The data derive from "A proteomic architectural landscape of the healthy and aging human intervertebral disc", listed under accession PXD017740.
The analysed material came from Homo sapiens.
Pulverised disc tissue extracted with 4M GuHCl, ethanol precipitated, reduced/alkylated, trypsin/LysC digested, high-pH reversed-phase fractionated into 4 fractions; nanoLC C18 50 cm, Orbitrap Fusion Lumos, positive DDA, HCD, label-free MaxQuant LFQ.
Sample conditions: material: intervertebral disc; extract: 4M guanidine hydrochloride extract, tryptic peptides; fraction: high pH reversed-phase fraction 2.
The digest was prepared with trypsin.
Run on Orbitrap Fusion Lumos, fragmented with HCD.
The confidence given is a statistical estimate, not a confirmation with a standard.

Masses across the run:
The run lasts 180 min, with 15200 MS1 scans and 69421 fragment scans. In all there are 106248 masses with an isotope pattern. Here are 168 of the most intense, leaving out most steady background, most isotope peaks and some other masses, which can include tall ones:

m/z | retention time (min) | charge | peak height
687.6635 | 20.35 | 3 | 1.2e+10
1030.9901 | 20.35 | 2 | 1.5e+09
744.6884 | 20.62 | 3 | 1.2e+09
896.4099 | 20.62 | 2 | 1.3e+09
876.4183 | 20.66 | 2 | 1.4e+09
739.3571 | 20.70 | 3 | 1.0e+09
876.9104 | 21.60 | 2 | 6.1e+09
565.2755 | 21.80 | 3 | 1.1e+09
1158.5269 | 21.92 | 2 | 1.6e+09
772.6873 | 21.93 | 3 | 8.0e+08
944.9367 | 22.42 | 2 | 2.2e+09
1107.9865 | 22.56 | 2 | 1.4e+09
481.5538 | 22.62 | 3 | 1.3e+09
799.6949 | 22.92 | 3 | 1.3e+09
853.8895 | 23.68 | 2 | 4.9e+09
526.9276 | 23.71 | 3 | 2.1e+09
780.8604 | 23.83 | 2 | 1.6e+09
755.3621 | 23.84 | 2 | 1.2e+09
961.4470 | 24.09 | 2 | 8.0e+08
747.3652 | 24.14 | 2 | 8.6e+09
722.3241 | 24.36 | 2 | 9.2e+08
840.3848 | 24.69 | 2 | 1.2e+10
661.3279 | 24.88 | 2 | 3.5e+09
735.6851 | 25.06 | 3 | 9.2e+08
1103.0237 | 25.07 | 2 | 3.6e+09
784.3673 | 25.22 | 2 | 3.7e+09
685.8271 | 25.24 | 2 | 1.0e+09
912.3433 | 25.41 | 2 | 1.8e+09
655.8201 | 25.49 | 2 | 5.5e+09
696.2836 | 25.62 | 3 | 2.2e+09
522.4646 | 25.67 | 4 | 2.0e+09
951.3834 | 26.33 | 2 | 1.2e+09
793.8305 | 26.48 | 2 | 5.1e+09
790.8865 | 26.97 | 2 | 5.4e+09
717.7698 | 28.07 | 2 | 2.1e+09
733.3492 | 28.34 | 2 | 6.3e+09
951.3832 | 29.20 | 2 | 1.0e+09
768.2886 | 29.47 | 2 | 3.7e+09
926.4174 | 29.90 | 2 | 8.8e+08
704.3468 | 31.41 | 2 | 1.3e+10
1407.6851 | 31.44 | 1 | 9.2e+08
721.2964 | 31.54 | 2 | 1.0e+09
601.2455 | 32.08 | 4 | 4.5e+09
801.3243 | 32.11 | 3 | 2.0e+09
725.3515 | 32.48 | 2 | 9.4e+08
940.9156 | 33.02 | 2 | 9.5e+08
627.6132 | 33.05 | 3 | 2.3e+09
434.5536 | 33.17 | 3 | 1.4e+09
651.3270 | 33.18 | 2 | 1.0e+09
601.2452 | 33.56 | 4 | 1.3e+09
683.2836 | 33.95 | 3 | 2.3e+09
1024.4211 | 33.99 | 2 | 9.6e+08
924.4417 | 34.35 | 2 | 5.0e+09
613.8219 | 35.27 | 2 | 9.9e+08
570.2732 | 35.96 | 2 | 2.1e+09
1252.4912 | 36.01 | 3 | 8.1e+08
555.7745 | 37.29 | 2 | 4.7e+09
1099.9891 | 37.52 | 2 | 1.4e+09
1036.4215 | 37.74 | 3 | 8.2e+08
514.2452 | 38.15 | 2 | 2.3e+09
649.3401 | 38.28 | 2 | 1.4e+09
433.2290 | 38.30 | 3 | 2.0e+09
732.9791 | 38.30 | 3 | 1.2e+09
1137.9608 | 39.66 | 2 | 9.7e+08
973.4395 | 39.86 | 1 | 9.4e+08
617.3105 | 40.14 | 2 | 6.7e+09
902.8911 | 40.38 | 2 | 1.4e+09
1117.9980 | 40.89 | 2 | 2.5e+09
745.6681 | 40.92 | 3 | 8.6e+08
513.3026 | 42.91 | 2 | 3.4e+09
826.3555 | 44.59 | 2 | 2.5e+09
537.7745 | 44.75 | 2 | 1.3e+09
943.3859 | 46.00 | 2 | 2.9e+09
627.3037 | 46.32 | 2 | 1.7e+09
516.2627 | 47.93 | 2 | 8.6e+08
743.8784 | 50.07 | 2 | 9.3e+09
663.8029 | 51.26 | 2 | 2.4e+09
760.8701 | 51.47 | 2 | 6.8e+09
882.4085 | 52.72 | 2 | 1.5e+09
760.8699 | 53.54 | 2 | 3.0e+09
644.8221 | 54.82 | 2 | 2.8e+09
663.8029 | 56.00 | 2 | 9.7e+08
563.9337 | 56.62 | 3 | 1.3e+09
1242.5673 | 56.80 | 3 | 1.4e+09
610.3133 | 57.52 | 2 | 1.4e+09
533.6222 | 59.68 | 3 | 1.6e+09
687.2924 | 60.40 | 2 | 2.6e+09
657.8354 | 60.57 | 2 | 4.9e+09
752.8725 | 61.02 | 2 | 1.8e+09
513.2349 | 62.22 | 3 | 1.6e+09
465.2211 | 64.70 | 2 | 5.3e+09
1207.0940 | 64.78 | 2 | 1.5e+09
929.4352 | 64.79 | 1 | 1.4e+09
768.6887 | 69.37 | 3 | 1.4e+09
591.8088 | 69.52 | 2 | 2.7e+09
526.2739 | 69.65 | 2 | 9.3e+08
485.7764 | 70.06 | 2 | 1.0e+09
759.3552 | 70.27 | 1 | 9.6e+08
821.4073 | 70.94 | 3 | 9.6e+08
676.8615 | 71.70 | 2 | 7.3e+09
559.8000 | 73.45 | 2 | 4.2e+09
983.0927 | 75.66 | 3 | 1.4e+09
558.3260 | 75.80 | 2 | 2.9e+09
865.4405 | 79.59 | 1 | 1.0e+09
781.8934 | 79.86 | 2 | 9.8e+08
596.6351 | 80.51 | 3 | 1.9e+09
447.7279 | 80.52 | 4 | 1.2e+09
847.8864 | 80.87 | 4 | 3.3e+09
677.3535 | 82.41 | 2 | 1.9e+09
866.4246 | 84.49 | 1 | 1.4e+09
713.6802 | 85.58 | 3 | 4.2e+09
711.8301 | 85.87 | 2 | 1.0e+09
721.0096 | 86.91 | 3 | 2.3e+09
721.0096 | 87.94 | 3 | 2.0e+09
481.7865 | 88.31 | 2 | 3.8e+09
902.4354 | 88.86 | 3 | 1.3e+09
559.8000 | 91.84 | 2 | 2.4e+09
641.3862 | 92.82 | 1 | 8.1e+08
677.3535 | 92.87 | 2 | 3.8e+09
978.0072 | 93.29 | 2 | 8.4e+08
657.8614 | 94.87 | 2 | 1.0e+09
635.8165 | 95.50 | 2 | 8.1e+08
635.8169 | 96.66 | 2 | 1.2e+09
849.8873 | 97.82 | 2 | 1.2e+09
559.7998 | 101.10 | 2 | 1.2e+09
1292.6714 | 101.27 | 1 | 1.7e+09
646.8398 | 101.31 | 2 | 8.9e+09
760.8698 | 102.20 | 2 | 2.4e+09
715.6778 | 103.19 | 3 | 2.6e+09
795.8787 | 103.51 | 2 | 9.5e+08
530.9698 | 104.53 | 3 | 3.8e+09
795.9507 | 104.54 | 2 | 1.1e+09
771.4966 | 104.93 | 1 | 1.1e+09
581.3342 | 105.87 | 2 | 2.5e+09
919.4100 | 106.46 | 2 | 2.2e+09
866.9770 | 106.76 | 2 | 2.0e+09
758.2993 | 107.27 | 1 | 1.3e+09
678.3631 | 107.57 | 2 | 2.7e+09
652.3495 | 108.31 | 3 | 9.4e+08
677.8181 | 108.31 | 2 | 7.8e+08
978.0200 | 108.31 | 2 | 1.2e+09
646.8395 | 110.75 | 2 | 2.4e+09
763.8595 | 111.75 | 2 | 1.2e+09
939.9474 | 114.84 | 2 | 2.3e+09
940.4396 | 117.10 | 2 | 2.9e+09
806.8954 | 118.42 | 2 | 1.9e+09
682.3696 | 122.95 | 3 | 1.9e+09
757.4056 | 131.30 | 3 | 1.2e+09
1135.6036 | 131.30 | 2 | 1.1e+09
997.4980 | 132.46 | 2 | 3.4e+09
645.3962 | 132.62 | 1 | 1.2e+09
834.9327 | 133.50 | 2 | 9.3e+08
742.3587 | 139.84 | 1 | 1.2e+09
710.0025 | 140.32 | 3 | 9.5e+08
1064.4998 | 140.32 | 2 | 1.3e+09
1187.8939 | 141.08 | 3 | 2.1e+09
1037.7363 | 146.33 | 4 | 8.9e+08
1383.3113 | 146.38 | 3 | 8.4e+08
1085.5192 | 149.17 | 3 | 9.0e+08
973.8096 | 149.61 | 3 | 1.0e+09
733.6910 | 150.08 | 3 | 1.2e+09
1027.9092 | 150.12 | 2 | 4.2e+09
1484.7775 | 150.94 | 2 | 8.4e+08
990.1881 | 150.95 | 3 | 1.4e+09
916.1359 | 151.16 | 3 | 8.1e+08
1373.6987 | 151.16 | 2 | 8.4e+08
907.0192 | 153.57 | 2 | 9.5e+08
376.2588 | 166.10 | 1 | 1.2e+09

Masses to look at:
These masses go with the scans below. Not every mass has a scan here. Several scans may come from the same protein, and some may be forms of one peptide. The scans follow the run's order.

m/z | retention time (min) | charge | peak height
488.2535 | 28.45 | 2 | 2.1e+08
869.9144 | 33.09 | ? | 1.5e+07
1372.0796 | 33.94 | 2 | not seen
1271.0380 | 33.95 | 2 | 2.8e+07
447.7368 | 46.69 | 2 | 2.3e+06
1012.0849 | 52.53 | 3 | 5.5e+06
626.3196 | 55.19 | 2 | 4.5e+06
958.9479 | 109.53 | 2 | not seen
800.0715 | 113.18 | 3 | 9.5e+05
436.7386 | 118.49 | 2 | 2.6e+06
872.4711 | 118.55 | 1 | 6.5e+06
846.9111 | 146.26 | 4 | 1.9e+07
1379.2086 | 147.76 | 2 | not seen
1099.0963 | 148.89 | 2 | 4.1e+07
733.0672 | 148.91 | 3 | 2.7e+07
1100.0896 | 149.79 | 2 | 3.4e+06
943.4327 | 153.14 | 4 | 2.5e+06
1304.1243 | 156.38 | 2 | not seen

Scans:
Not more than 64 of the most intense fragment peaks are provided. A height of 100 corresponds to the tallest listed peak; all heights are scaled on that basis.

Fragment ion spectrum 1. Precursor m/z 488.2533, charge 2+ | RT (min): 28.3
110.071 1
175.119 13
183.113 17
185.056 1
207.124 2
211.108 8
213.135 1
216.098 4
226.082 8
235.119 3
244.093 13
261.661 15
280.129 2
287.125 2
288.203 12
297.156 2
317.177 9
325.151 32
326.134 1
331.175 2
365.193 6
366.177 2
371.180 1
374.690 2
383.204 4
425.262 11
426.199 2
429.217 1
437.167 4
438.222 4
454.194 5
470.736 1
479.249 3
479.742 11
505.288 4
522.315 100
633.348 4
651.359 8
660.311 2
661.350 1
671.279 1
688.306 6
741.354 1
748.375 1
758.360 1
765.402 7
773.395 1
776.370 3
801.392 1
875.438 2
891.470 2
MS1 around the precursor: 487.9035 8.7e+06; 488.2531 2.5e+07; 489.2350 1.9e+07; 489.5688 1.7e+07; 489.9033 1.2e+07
Peaks accounted for: 175.12 (y1 +R), 288.20 (y2 +I), 425.26 (y3 +H), 522.32 (y4 +P), 261.66 (y4^2), 651.36 (y5 +E), 765.40 (y6 +N), 383.20 (y6^2), 211.11 (b2 +[Gln->pyro-Glu]-QV), 325.15 (b3 +N), 454.19 (b4 +E), 688.31 (b6 +PH), 801.39 (b7 +I), 505.29 (y4-NH3), 633.35 (y5-H2O), 317.18 (y5-H2O^2), 748.38 (y6-NH3), 374.69 (y6-NH3^2), 437.17 (b4-NH3), 671.28 (b6-NH3), 183.11 (a2), 297.16 (a3), 426.20 (a4), 660.31 (a6), 773.40 (a7), 479.25 (prec-H2O^2), 479.74 (prec-NH3^2), 207.12 (internal-PH-CO), 216.10 (internal-NE-CO), 226.08 (internal-NE-H2O), 235.12 (internal-PH), 244.09 (internal-NE), 110.07 (H immonium)
Rank 1: [Gln->pyro-Glu]-QVNEPHIR [secure]

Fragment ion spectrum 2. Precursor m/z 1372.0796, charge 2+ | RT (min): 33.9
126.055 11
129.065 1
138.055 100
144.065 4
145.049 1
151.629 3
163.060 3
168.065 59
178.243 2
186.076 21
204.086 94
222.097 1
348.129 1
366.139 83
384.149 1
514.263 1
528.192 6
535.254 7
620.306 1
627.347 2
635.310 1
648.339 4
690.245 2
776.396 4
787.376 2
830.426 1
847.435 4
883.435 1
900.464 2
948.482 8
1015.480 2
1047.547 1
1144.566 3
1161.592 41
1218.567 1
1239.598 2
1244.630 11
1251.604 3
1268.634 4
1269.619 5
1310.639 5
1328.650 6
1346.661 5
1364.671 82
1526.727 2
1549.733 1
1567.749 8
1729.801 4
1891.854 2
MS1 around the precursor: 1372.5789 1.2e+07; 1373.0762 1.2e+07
Peaks accounted for: 535.25 (y4), 648.34 (y5 +I), 776.40 (y6 +Q), 847.44 (y7 +A), 948.48 (y8 +T), 1047.55 (y9 +V), 514.26 (b5), 627.35 (b6 +I), 787.38 (b7 +C[Carbamidomethyl]), 900.46 (b8 +I), 1015.48 (b9 +D), 883.44 (b8-NH3), 138.06 (ox HexNAc fragment), 144.07 (ox HexNAc fragment), 168.07 (ox HexNAc-2H2O), 186.08 (ox HexNAc-H2O), 204.09 (ox HexNAc), 366.14 (ox HexHexNAc), 528.19 (ox Hex2HexNAc), 1161.59 (Y0), 1364.67 (Y1), 1567.75 (Y2), 1729.80 (Y3), 1891.85 (Y4)
Rank 1: N[Glycan:HexNAc3Hex6]VTAQIC[Carbamidomethyl]IDK [probable]

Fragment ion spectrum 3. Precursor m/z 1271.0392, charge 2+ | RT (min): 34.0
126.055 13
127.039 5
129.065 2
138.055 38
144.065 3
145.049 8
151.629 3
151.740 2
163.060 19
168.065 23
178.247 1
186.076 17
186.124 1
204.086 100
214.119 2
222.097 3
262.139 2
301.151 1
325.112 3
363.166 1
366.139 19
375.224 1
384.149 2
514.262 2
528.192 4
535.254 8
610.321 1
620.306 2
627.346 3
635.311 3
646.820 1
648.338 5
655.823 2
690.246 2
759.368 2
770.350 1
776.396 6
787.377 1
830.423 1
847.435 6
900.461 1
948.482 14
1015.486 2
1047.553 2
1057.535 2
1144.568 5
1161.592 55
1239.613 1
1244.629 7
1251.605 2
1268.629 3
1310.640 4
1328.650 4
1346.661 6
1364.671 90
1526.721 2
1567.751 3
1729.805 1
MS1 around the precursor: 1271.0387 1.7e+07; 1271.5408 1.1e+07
Peaks accounted for: 262.14 (y2 +DK), 375.22 (y3 +I), 535.25 (y4 +C[Carbamidomethyl]), 648.34 (y5 +I), 776.40 (y6 +Q), 847.44 (y7 +A), 948.48 (y8 +T), 1047.55 (y9 +V), 214.12 (b2 +NV), 514.26 (b5 +TAQ), 627.35 (b6 +I), 787.38 (b7 +C[Carbamidomethyl]), 900.46 (b8 +I), 1015.49 (b9 +D), 759.37 (y6-NH3), 610.32 (b6-NH3), 770.35 (b7-NH3), 186.12 (a2), 138.06 (ox HexNAc fragment), 144.07 (ox HexNAc fragment), 168.07 (ox HexNAc-2H2O), 186.08 (ox HexNAc-H2O), 204.09 (ox HexNAc), 366.14 (ox HexHexNAc), 528.19 (ox Hex2HexNAc), 1161.59 (Y0), 1364.67 (Y1), 1567.75 (Y2), 1729.81 (Y3), 301.15 (internal-TAQ)
Rank 1: N[Glycan:HexNAc2Hex6]VTAQIC[Carbamidomethyl]IDK selected as M+1 [probable]

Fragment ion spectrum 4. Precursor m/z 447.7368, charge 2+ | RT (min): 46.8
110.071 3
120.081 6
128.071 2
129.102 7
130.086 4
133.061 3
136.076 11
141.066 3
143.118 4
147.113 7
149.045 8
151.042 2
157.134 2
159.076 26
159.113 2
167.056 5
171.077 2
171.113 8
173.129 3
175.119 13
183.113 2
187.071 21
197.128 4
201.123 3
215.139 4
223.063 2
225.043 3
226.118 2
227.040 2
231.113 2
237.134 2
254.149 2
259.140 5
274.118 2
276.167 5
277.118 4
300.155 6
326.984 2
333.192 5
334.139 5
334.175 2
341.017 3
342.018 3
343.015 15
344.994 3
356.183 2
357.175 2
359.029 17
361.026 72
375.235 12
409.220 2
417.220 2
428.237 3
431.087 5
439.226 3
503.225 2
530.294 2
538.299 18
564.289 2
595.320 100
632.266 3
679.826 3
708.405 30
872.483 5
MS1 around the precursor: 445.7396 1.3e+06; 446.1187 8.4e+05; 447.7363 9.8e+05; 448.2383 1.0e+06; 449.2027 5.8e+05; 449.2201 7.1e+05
Peaks accounted for: 175.12 (y1 +R), 276.17 (y2 +T), 375.24 (y3 +V), 538.30 (y4 +Y), 595.32 (y5 +G), 708.41 (y6 +L), 187.07 (b2 +DA), 300.16 (b3 +L), 357.18 (b4 +G), 259.14 (y2-NH3), 159.08 (a2), 439.23 (prec-NH3^2), 143.12 (internal-LG-CO), 171.11 (internal-LG), 173.13 (internal-VT-CO), 183.11 (internal-VT-H2O), 201.12 (internal-VT), 334.18 (internal-LGY), 136.08 (Y immonium)
Rank 1: DALGYVTR [secure]

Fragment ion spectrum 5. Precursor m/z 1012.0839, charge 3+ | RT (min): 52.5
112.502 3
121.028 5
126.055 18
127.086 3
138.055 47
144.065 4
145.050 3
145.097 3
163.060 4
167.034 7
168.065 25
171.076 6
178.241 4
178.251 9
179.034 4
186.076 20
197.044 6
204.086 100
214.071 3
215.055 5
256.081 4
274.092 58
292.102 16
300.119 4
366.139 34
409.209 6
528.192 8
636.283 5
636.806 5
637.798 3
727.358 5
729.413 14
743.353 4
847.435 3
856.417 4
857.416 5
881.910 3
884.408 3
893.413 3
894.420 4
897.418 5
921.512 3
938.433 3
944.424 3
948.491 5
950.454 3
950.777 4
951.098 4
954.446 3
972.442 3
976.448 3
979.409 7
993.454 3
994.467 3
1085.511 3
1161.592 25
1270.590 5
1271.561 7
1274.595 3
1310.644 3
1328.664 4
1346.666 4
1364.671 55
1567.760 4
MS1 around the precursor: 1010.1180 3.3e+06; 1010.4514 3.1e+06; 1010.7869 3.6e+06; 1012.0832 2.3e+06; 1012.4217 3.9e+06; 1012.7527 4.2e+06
Peaks accounted for: 847.44 (y7), 948.49 (y8 +T), 138.06 (ox HexNAc fragment), 144.07 (ox HexNAc fragment), 168.07 (ox HexNAc-2H2O), 186.08 (ox HexNAc-H2O), 204.09 (ox HexNAc), 274.09 (ox NeuAc-H2O), 292.10 (ox NeuAc), 366.14 (ox HexHexNAc), 528.19 (ox Hex2HexNAc), 1161.59 (Y0), 1364.67 (Y1), 1567.76 (Y2)
Rank 1: N[Glycan:HexNAc3Hex6NeuAc1]VTAQIC[Carbamidomethyl]IDK [probable]

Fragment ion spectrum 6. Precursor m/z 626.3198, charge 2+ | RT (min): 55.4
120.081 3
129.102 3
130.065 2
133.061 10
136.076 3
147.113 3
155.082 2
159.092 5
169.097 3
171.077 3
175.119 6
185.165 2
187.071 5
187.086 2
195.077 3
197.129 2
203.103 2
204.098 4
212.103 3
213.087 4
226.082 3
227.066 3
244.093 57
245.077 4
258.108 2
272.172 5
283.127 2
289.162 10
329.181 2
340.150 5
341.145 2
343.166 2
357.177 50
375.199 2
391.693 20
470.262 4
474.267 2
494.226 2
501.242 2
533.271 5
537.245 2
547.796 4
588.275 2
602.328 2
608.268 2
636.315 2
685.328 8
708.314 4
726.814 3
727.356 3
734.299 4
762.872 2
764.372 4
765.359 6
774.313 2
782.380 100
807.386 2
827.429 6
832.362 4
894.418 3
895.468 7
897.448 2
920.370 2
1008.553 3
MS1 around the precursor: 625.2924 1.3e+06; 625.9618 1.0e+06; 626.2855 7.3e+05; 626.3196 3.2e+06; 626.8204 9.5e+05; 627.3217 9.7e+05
Peaks accounted for: 175.12 (y1 +R), 289.16 (y2 +N), 501.24 (y4 +PN[Deamidated]), 588.28 (y5 +S), 685.33 (y6 +P), 343.17 (y6^2), 782.38 (y7 +P), 391.69 (y7^2), 895.47 (y8 +L), 1008.55 (y9 +L), 244.09 (b2 +DQ), 357.18 (b3 +L), 470.26 (b4 +L), 764.37 (y7-H2O), 765.36 (y7-NH3), 226.08 (b2-H2O), 227.07 (b2-NH3), 340.15 (b3-NH3), 329.18 (a3), 213.09 (internal-PN[Deamidated]), 494.23 (internal-PPSPN[Deamidated]), 608.27 (internal-PPSPN[Deamidated]N)
Rank 1: DQLLPPSPN[Deamidated]NR [probable] / DQLLPPSPNN[Deamidated]R [outside chance]

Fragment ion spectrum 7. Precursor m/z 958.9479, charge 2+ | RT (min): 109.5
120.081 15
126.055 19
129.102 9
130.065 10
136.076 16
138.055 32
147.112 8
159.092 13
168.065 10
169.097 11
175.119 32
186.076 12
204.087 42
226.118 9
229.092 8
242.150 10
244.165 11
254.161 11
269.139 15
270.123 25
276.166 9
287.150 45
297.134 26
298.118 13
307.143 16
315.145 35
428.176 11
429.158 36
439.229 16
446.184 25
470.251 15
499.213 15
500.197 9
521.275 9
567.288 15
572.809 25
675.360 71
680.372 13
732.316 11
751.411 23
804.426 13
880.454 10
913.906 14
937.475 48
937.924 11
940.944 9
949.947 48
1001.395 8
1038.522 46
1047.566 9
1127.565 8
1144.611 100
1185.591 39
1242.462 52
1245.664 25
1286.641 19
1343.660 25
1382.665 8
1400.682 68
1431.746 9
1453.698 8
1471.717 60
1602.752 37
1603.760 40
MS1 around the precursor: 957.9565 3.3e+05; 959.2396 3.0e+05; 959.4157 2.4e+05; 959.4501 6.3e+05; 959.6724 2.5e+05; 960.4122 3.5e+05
Peaks accounted for: 175.12 (y1 +R), 276.17 (y2 +T), 439.23 (y3 +Y), 567.29 (y4 +Q), 680.37 (y5 +L), 751.41 (y6 +A), 880.45 (y7 +E), 937.48 (y8 +G), 1038.52 (y9 +T), 1185.59 (y10 +F), 1286.64 (y11 +T), 1343.66 (y12 +G), 1400.68 (y13 +G), 1471.72 (y14 +A), 1602.75 (y15 +M), 315.15 (b2 +QW), 446.18 (b3 +M), 732.32 (b7), 1382.67 (y13-H2O), 1453.70 (y14-H2O), 297.13 (b2-H2O), 298.12 (b2-NH3), 428.18 (b3-H2O), 429.16 (b3-NH3), 499.21 (b4-H2O), 500.20 (b4-NH3), 287.15 (a2), 949.95 (prec-H2O^2), 242.15 (internal-LQ), 120.08 (F immonium), 136.08 (Y immonium), 159.09 (W immonium), 1603.76 (y15 M+1)
Rank 1: QWMAGGTFTGEALQYTR [secure]

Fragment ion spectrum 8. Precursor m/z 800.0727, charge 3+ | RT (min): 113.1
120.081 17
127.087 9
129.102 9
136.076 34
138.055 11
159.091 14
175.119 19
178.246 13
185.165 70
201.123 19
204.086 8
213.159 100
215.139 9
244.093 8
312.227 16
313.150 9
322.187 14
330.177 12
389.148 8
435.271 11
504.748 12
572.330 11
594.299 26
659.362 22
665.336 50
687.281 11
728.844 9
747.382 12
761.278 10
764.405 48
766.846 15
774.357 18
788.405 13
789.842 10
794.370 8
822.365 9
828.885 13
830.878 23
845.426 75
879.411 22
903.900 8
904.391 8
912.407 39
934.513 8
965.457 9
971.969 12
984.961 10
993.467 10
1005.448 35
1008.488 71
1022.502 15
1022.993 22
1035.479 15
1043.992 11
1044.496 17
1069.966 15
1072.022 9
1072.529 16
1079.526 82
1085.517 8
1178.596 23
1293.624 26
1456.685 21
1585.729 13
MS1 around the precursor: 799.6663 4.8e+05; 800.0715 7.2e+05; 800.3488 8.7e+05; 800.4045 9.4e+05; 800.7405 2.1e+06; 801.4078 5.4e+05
Peaks accounted for: 175.12 (y1 +R), 322.19 (y2 +F), 435.27 (y3 +L), 572.33 (y4 +H), 659.36 (y5 +S), 788.41 (y6 +E), 845.43 (y7 +G), 1008.49 (y8 +Y), 504.75 (y8^2), 1079.53 (y9 +A), 1178.60 (y10 +V), 1293.62 (y11 +D), 1456.69 (y12 +Y), 728.84 (y12^2), 1585.73 (y13 +E), 828.89 (y14^2 +A), 879.41 (y15^2 +T), 993.47 (y17^2 +GK[Carbamyl]), 1043.99 (y18^2 +T), 213.16 (b2 +VL), 312.23 (b3 +V), 984.96 (y17-NH3^2), 1035.48 (y18-NH3^2), 185.17 (a2), 201.12 (internal-VT), 330.18 (internal-TGK[Carbamyl]), 120.08 (F immonium), 136.08 (Y immonium), 1044.50 (y18^2 M+1)
Rank 1: VLVTGK[Carbamyl]TAEYDVAYGESHLFR [probable]

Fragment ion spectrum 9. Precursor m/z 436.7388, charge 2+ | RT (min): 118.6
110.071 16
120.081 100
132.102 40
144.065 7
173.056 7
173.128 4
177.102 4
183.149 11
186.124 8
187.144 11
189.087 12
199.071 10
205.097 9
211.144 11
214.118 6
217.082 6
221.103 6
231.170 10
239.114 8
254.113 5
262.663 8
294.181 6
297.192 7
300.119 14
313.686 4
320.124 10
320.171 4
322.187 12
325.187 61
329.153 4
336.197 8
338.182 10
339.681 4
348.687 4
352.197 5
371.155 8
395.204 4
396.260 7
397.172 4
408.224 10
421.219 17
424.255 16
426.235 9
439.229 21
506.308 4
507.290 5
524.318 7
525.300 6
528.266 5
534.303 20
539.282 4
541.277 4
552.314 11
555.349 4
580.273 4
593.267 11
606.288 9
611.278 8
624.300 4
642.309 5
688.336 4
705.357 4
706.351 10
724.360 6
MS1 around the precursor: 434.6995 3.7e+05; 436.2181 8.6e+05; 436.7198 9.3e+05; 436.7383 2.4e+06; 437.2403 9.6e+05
Peaks accounted for: 132.10 (y1 +L), 231.17 (y2 +V), 555.35 (y5 +PLN), 217.08 (b2 +DT), 528.27 (b5 +TPL), 642.31 (b6 +N), 199.07 (b2-H2O), 300.12 (b3-H2O), 397.17 (b4-H2O), 624.30 (b6-H2O), 189.09 (a2)
Rank 1: DTTPLNVL [secure]

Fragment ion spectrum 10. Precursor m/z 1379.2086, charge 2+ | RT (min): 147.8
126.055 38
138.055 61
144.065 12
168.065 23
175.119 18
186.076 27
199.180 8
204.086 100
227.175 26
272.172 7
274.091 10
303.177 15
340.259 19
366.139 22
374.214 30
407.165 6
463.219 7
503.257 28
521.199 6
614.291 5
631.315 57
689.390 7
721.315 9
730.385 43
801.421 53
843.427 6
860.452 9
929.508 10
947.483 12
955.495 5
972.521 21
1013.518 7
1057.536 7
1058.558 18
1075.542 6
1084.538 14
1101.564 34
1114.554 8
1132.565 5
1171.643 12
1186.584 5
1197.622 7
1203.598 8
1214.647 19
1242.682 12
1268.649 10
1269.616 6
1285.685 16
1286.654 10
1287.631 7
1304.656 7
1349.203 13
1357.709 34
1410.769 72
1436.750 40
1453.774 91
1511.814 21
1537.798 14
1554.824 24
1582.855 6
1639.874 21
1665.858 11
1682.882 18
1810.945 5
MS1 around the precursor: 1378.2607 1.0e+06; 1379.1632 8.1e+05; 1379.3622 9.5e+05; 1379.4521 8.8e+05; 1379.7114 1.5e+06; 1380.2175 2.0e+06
Peaks accounted for: 175.12 (y1 +R), 303.18 (y2 +Q), 374.21 (y3 +A), 503.26 (y4 +E), 631.32 (y5 +Q), 730.39 (y6 +V), 801.42 (y7 +A), 972.52 (y8 +K[Carbamyl]), 1101.56 (y9 +E), 1214.65 (y10 +I), 1285.69 (y11 +A), 1453.77 (y13 +PA), 1554.82 (y14 +T), 1682.88 (y16 +GA), 1810.95 (y17 +Q), 227.18 (b2 +LL), 340.26 (b3 +L), 689.39 (b6 +FSD), 860.45 (b8 +GN), 947.48 (b9 +S), 1075.54 (b10 +Q), 1132.57 (b11 +G), 1203.60 (b12 +A), 1304.66 (b13 +T), 614.29 (y5-NH3), 955.50 (y8-NH3), 1084.54 (y9-NH3), 1197.62 (y10-NH3), 1268.65 (y11-NH3), 1436.75 (y13-NH3), 1537.80 (y14-NH3), 1665.86 (y16-NH3), 843.43 (b8-NH3), 1057.54 (b10-H2O), 1114.55 (b11-H2O), 1186.58 (b12-NH3), 1287.63 (b13-NH3), 199.18 (a2), 463.22 (internal-LFSD)
Rank 1: LLLFSDGNSQGATPAAIEK[Carbamyl]AVQEAQR [probable]

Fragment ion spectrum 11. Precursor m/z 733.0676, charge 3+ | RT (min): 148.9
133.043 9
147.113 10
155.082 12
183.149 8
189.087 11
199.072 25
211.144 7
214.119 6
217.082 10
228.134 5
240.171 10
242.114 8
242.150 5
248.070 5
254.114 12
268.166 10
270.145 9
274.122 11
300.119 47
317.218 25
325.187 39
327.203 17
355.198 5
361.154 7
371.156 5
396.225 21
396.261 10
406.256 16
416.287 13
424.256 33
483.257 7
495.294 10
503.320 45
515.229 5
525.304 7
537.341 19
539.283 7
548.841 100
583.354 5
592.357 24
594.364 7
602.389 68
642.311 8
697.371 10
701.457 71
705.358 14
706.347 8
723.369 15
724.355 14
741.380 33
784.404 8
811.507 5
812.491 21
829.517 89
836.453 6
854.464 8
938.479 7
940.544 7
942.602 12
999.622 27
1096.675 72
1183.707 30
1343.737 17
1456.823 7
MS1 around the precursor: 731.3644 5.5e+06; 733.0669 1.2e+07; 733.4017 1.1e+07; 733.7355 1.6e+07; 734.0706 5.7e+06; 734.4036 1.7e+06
Relative to scan 9, the neutral mass is about 1324.72 Da heavier. The peaks in common include scan 9's b2 and b6. Shifted by that mass: scan 9's y1 to 1456.82 (y14 here).
Peaks accounted for: 147.11 (y1 +K), 317.22 (y3 +GI), 416.29 (y4 +V), 503.32 (y5 +S), 602.39 (y6 +V), 701.46 (y7 +V), 829.52 (y8 +Q), 942.60 (y9 +I), 999.62 (y10 +G), 1096.68 (y11 +P), 548.84 (y11^2), 1183.71 (y12 +S), 592.36 (y12^2), 1343.74 (y13 +C[Carbamidomethyl]), 1456.82 (y14 +L), 940.54 (y18^2), 217.08 (b2 +DT), 642.31 (b6), 741.38 (b7 +V), 854.46 (b8 +L), 811.51 (y8-H2O), 812.49 (y8-NH3), 406.26 (y8-H2O^2), 583.35 (y12-H2O^2), 199.07 (b2-H2O), 300.12 (b3-H2O), 723.37 (b7-H2O), 724.36 (b7-NH3), 836.45 (b8-H2O), 189.09 (a2), 155.08 (internal-PG), 183.15 (internal-PL-CO), 211.14 (internal-PL), 214.12 (internal-NV), 228.13 (internal-LN), 242.11 (internal-SPG), 242.15 (internal-IQ), 248.07 (internal-C[Carbamidomethyl]S), 268.17 (internal-PGI), 274.12 (internal-LC[Carbamidomethyl]), 325.19 (internal-PLN), 327.20 (internal-LNV), 355.20 (internal-SPGI), 361.15 (internal-LC[Carbamidomethyl]S), 396.23 (internal-PGIQ), 424.26 (internal-PLNV), 495.29 (internal-PGIQV), 537.34 (internal-PLNVL), 594.36 (internal-PGIQVV), 697.37 (internal-PLNVLC[Carbamidomethyl]), 133.04 (C(cam) immonium)
Rank 1: DTTPLNVLC[Carbamidomethyl]SPGIQVVSVGIK [secure]

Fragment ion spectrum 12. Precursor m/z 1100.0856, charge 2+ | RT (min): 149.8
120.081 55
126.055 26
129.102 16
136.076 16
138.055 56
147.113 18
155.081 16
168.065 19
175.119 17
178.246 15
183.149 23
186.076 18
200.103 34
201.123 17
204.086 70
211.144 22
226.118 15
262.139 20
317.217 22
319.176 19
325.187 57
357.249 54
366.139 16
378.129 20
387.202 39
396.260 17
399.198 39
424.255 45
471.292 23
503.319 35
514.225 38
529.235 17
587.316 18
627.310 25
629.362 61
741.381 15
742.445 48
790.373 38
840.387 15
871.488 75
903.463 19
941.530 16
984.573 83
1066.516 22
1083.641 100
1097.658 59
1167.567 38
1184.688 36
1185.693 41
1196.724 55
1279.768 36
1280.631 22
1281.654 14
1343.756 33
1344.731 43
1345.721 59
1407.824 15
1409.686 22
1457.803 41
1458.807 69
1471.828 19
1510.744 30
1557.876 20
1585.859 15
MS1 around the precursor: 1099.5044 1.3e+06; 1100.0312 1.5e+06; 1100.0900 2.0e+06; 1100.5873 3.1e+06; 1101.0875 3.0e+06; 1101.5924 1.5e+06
Peaks accounted for: 147.11 (y1 +K), 317.22 (y3 +GI), 503.32 (y5 +SV), 1097.66 (y11), 1184.69 (y12 +S), 1344.73 (y13 +C[Carbamidomethyl]), 1457.80 (y14 +L), 741.38 (b7), 129.10 (y1-H2O), 1185.69 (y12 M+1), 1458.81 (y14 M+1)
Rank 1: DTTPLNVLC[Carbamidomethyl]SPGIQ[Deamidated]VVSVGIK selected as M+1 [favoured] / DTTPLN[Deamidated]VLC[Carbamidomethyl]SPGIQ[Deamidated]VVSVGIK [outside chance]

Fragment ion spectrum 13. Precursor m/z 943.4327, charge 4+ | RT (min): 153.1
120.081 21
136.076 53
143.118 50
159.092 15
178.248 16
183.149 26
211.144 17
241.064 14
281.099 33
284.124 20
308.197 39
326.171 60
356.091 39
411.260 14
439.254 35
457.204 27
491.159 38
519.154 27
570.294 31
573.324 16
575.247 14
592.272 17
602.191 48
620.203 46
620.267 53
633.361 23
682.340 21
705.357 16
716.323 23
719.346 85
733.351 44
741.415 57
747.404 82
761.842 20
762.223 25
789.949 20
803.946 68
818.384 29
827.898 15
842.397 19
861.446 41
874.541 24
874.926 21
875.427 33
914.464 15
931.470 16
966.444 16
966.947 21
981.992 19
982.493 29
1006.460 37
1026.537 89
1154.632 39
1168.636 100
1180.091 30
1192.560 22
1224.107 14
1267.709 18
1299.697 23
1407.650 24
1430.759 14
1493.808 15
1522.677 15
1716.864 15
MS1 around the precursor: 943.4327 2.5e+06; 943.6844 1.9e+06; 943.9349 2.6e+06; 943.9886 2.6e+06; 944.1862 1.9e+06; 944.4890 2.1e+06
Peaks accounted for: 1006.46 (y9), 1192.56 (y11 +SV), 1407.65 (y14 +GSA), 1522.68 (y15 +D), 761.84 (y15^2), 818.38 (y16^2 +L), 874.93 (y17^2 +L), 931.47 (y18^2 +I), 981.99 (y19^2 +T), 1180.09 (y23^2), 241.06 (b2 +C[Pyro-carbamidomethyl]P), 356.09 (b3 +D), 519.15 (b4 +Y), 620.20 (b5 +T), 602.19 (b5-H2O), 762.22 (b6-H2O), 491.16 (a4), 284.12 (internal-PAD), 120.08 (F immonium), 136.08 (Y immonium), 875.43 (y17^2 M+1), 982.49 (y19^2 M+1)
Rank 1: C[Pyro-carbamidomethyl]PDYTC[Carbamidomethyl]PITFSSPADITILLDGSASVGSHNFDTTK [uncertain]

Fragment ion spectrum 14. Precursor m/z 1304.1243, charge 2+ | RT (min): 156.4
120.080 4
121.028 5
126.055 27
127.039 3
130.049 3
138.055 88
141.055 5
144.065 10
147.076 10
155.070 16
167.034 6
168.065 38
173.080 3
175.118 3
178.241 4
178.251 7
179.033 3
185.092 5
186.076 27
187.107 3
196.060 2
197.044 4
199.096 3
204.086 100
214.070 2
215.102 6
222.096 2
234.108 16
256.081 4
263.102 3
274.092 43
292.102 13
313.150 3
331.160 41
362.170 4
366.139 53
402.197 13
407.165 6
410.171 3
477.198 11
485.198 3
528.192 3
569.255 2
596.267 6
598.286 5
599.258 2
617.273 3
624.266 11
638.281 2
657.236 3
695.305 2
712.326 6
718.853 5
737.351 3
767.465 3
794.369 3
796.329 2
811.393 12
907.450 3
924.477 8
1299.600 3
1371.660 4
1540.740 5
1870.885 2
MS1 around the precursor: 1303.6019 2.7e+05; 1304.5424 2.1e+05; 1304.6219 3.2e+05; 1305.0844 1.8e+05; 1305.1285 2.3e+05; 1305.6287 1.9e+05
Peaks accounted for: 147.08 (y1 +Q), 234.11 (y2 +S), 331.16 (y3 +P), 402.20 (y4 +A), 1870.89 (y18), 215.10 (b2 +DV), 362.17 (b3 +F), 477.20 (b4 +D), 624.27 (b5 +F), 737.35 (b6 +I), 130.05 (y1-NH3), 313.15 (y3-H2O), 187.11 (a2), 596.27 (a5), 120.08 (F immonium)
Rank 1: DVFDFIPGSDQLNVISC[Carbamidomethyl]QGLAPSQ [probable]

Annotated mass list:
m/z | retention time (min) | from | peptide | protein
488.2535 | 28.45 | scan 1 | [Gln->pyro-Glu]-QVNEPHIR | COL6A1
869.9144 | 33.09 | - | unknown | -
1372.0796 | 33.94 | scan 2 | N[Glycan:HexNAc3Hex6]VTAQIC[Carbamidomethyl]IDK | COL6A1
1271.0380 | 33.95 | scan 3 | N[Glycan:HexNAc2Hex6]VTAQIC[Carbamidomethyl]IDK selected as M+1 | COL6A1
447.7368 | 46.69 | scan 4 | DALGYVTR | COL6A1
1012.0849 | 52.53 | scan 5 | N[Glycan:HexNAc3Hex6NeuAc1]VTAQIC[Carbamidomethyl]IDK | COL6A1
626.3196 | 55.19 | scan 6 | DQLLPPSPN[Deamidated]NR (site uncertain) | COL6A1
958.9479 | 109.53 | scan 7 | QWMAGGTFTGEALQYTR | COL6A1
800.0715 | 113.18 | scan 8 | VLVTGK[Carbamyl]TAEYDVAYGESHLFR | COL6A1
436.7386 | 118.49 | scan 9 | DTTPLNVL | COL6A1
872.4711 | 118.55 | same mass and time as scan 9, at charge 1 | DTTPLNVL | COL6A1
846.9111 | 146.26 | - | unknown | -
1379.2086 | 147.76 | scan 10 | LLLFSDGNSQGATPAAIEK[Carbamyl]AVQEAQR | COL6A1
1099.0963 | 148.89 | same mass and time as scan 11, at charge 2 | DTTPLNVLC[Carbamidomethyl]SPGIQVVSVGIK | COL6A1
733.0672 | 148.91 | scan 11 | DTTPLNVLC[Carbamidomethyl]SPGIQVVSVGIK | COL6A1
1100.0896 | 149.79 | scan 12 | DTTPLNVLC[Carbamidomethyl]SPGIQ[Deamidated]VVSVGIK selected as M+1 (uncertain) | COL6A1
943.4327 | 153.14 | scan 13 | C[Pyro-carbamidomethyl]PDYTC[Carbamidomethyl]PITFSSPADITILLDGSASVGSHNFDTTK (only a guess) | COL6A1, if the peptide is right
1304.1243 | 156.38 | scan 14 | DVFDFIPGSDQLNVISC[Carbamidomethyl]QGLAPSQ | COL6A1

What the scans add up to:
- Scans 1, 2, 3, 4, 5, 6, 7, 8, 9, 10, 11, 12 and 14: 10 peptides of Collagen alpha-1(VI) chain (COL6A1, P12109). These scans cover residues 695-722, 737-781, 804-813, 918-925, 939-964 and 977-1005 of its 1028 residues. Scan 13 may belong here too.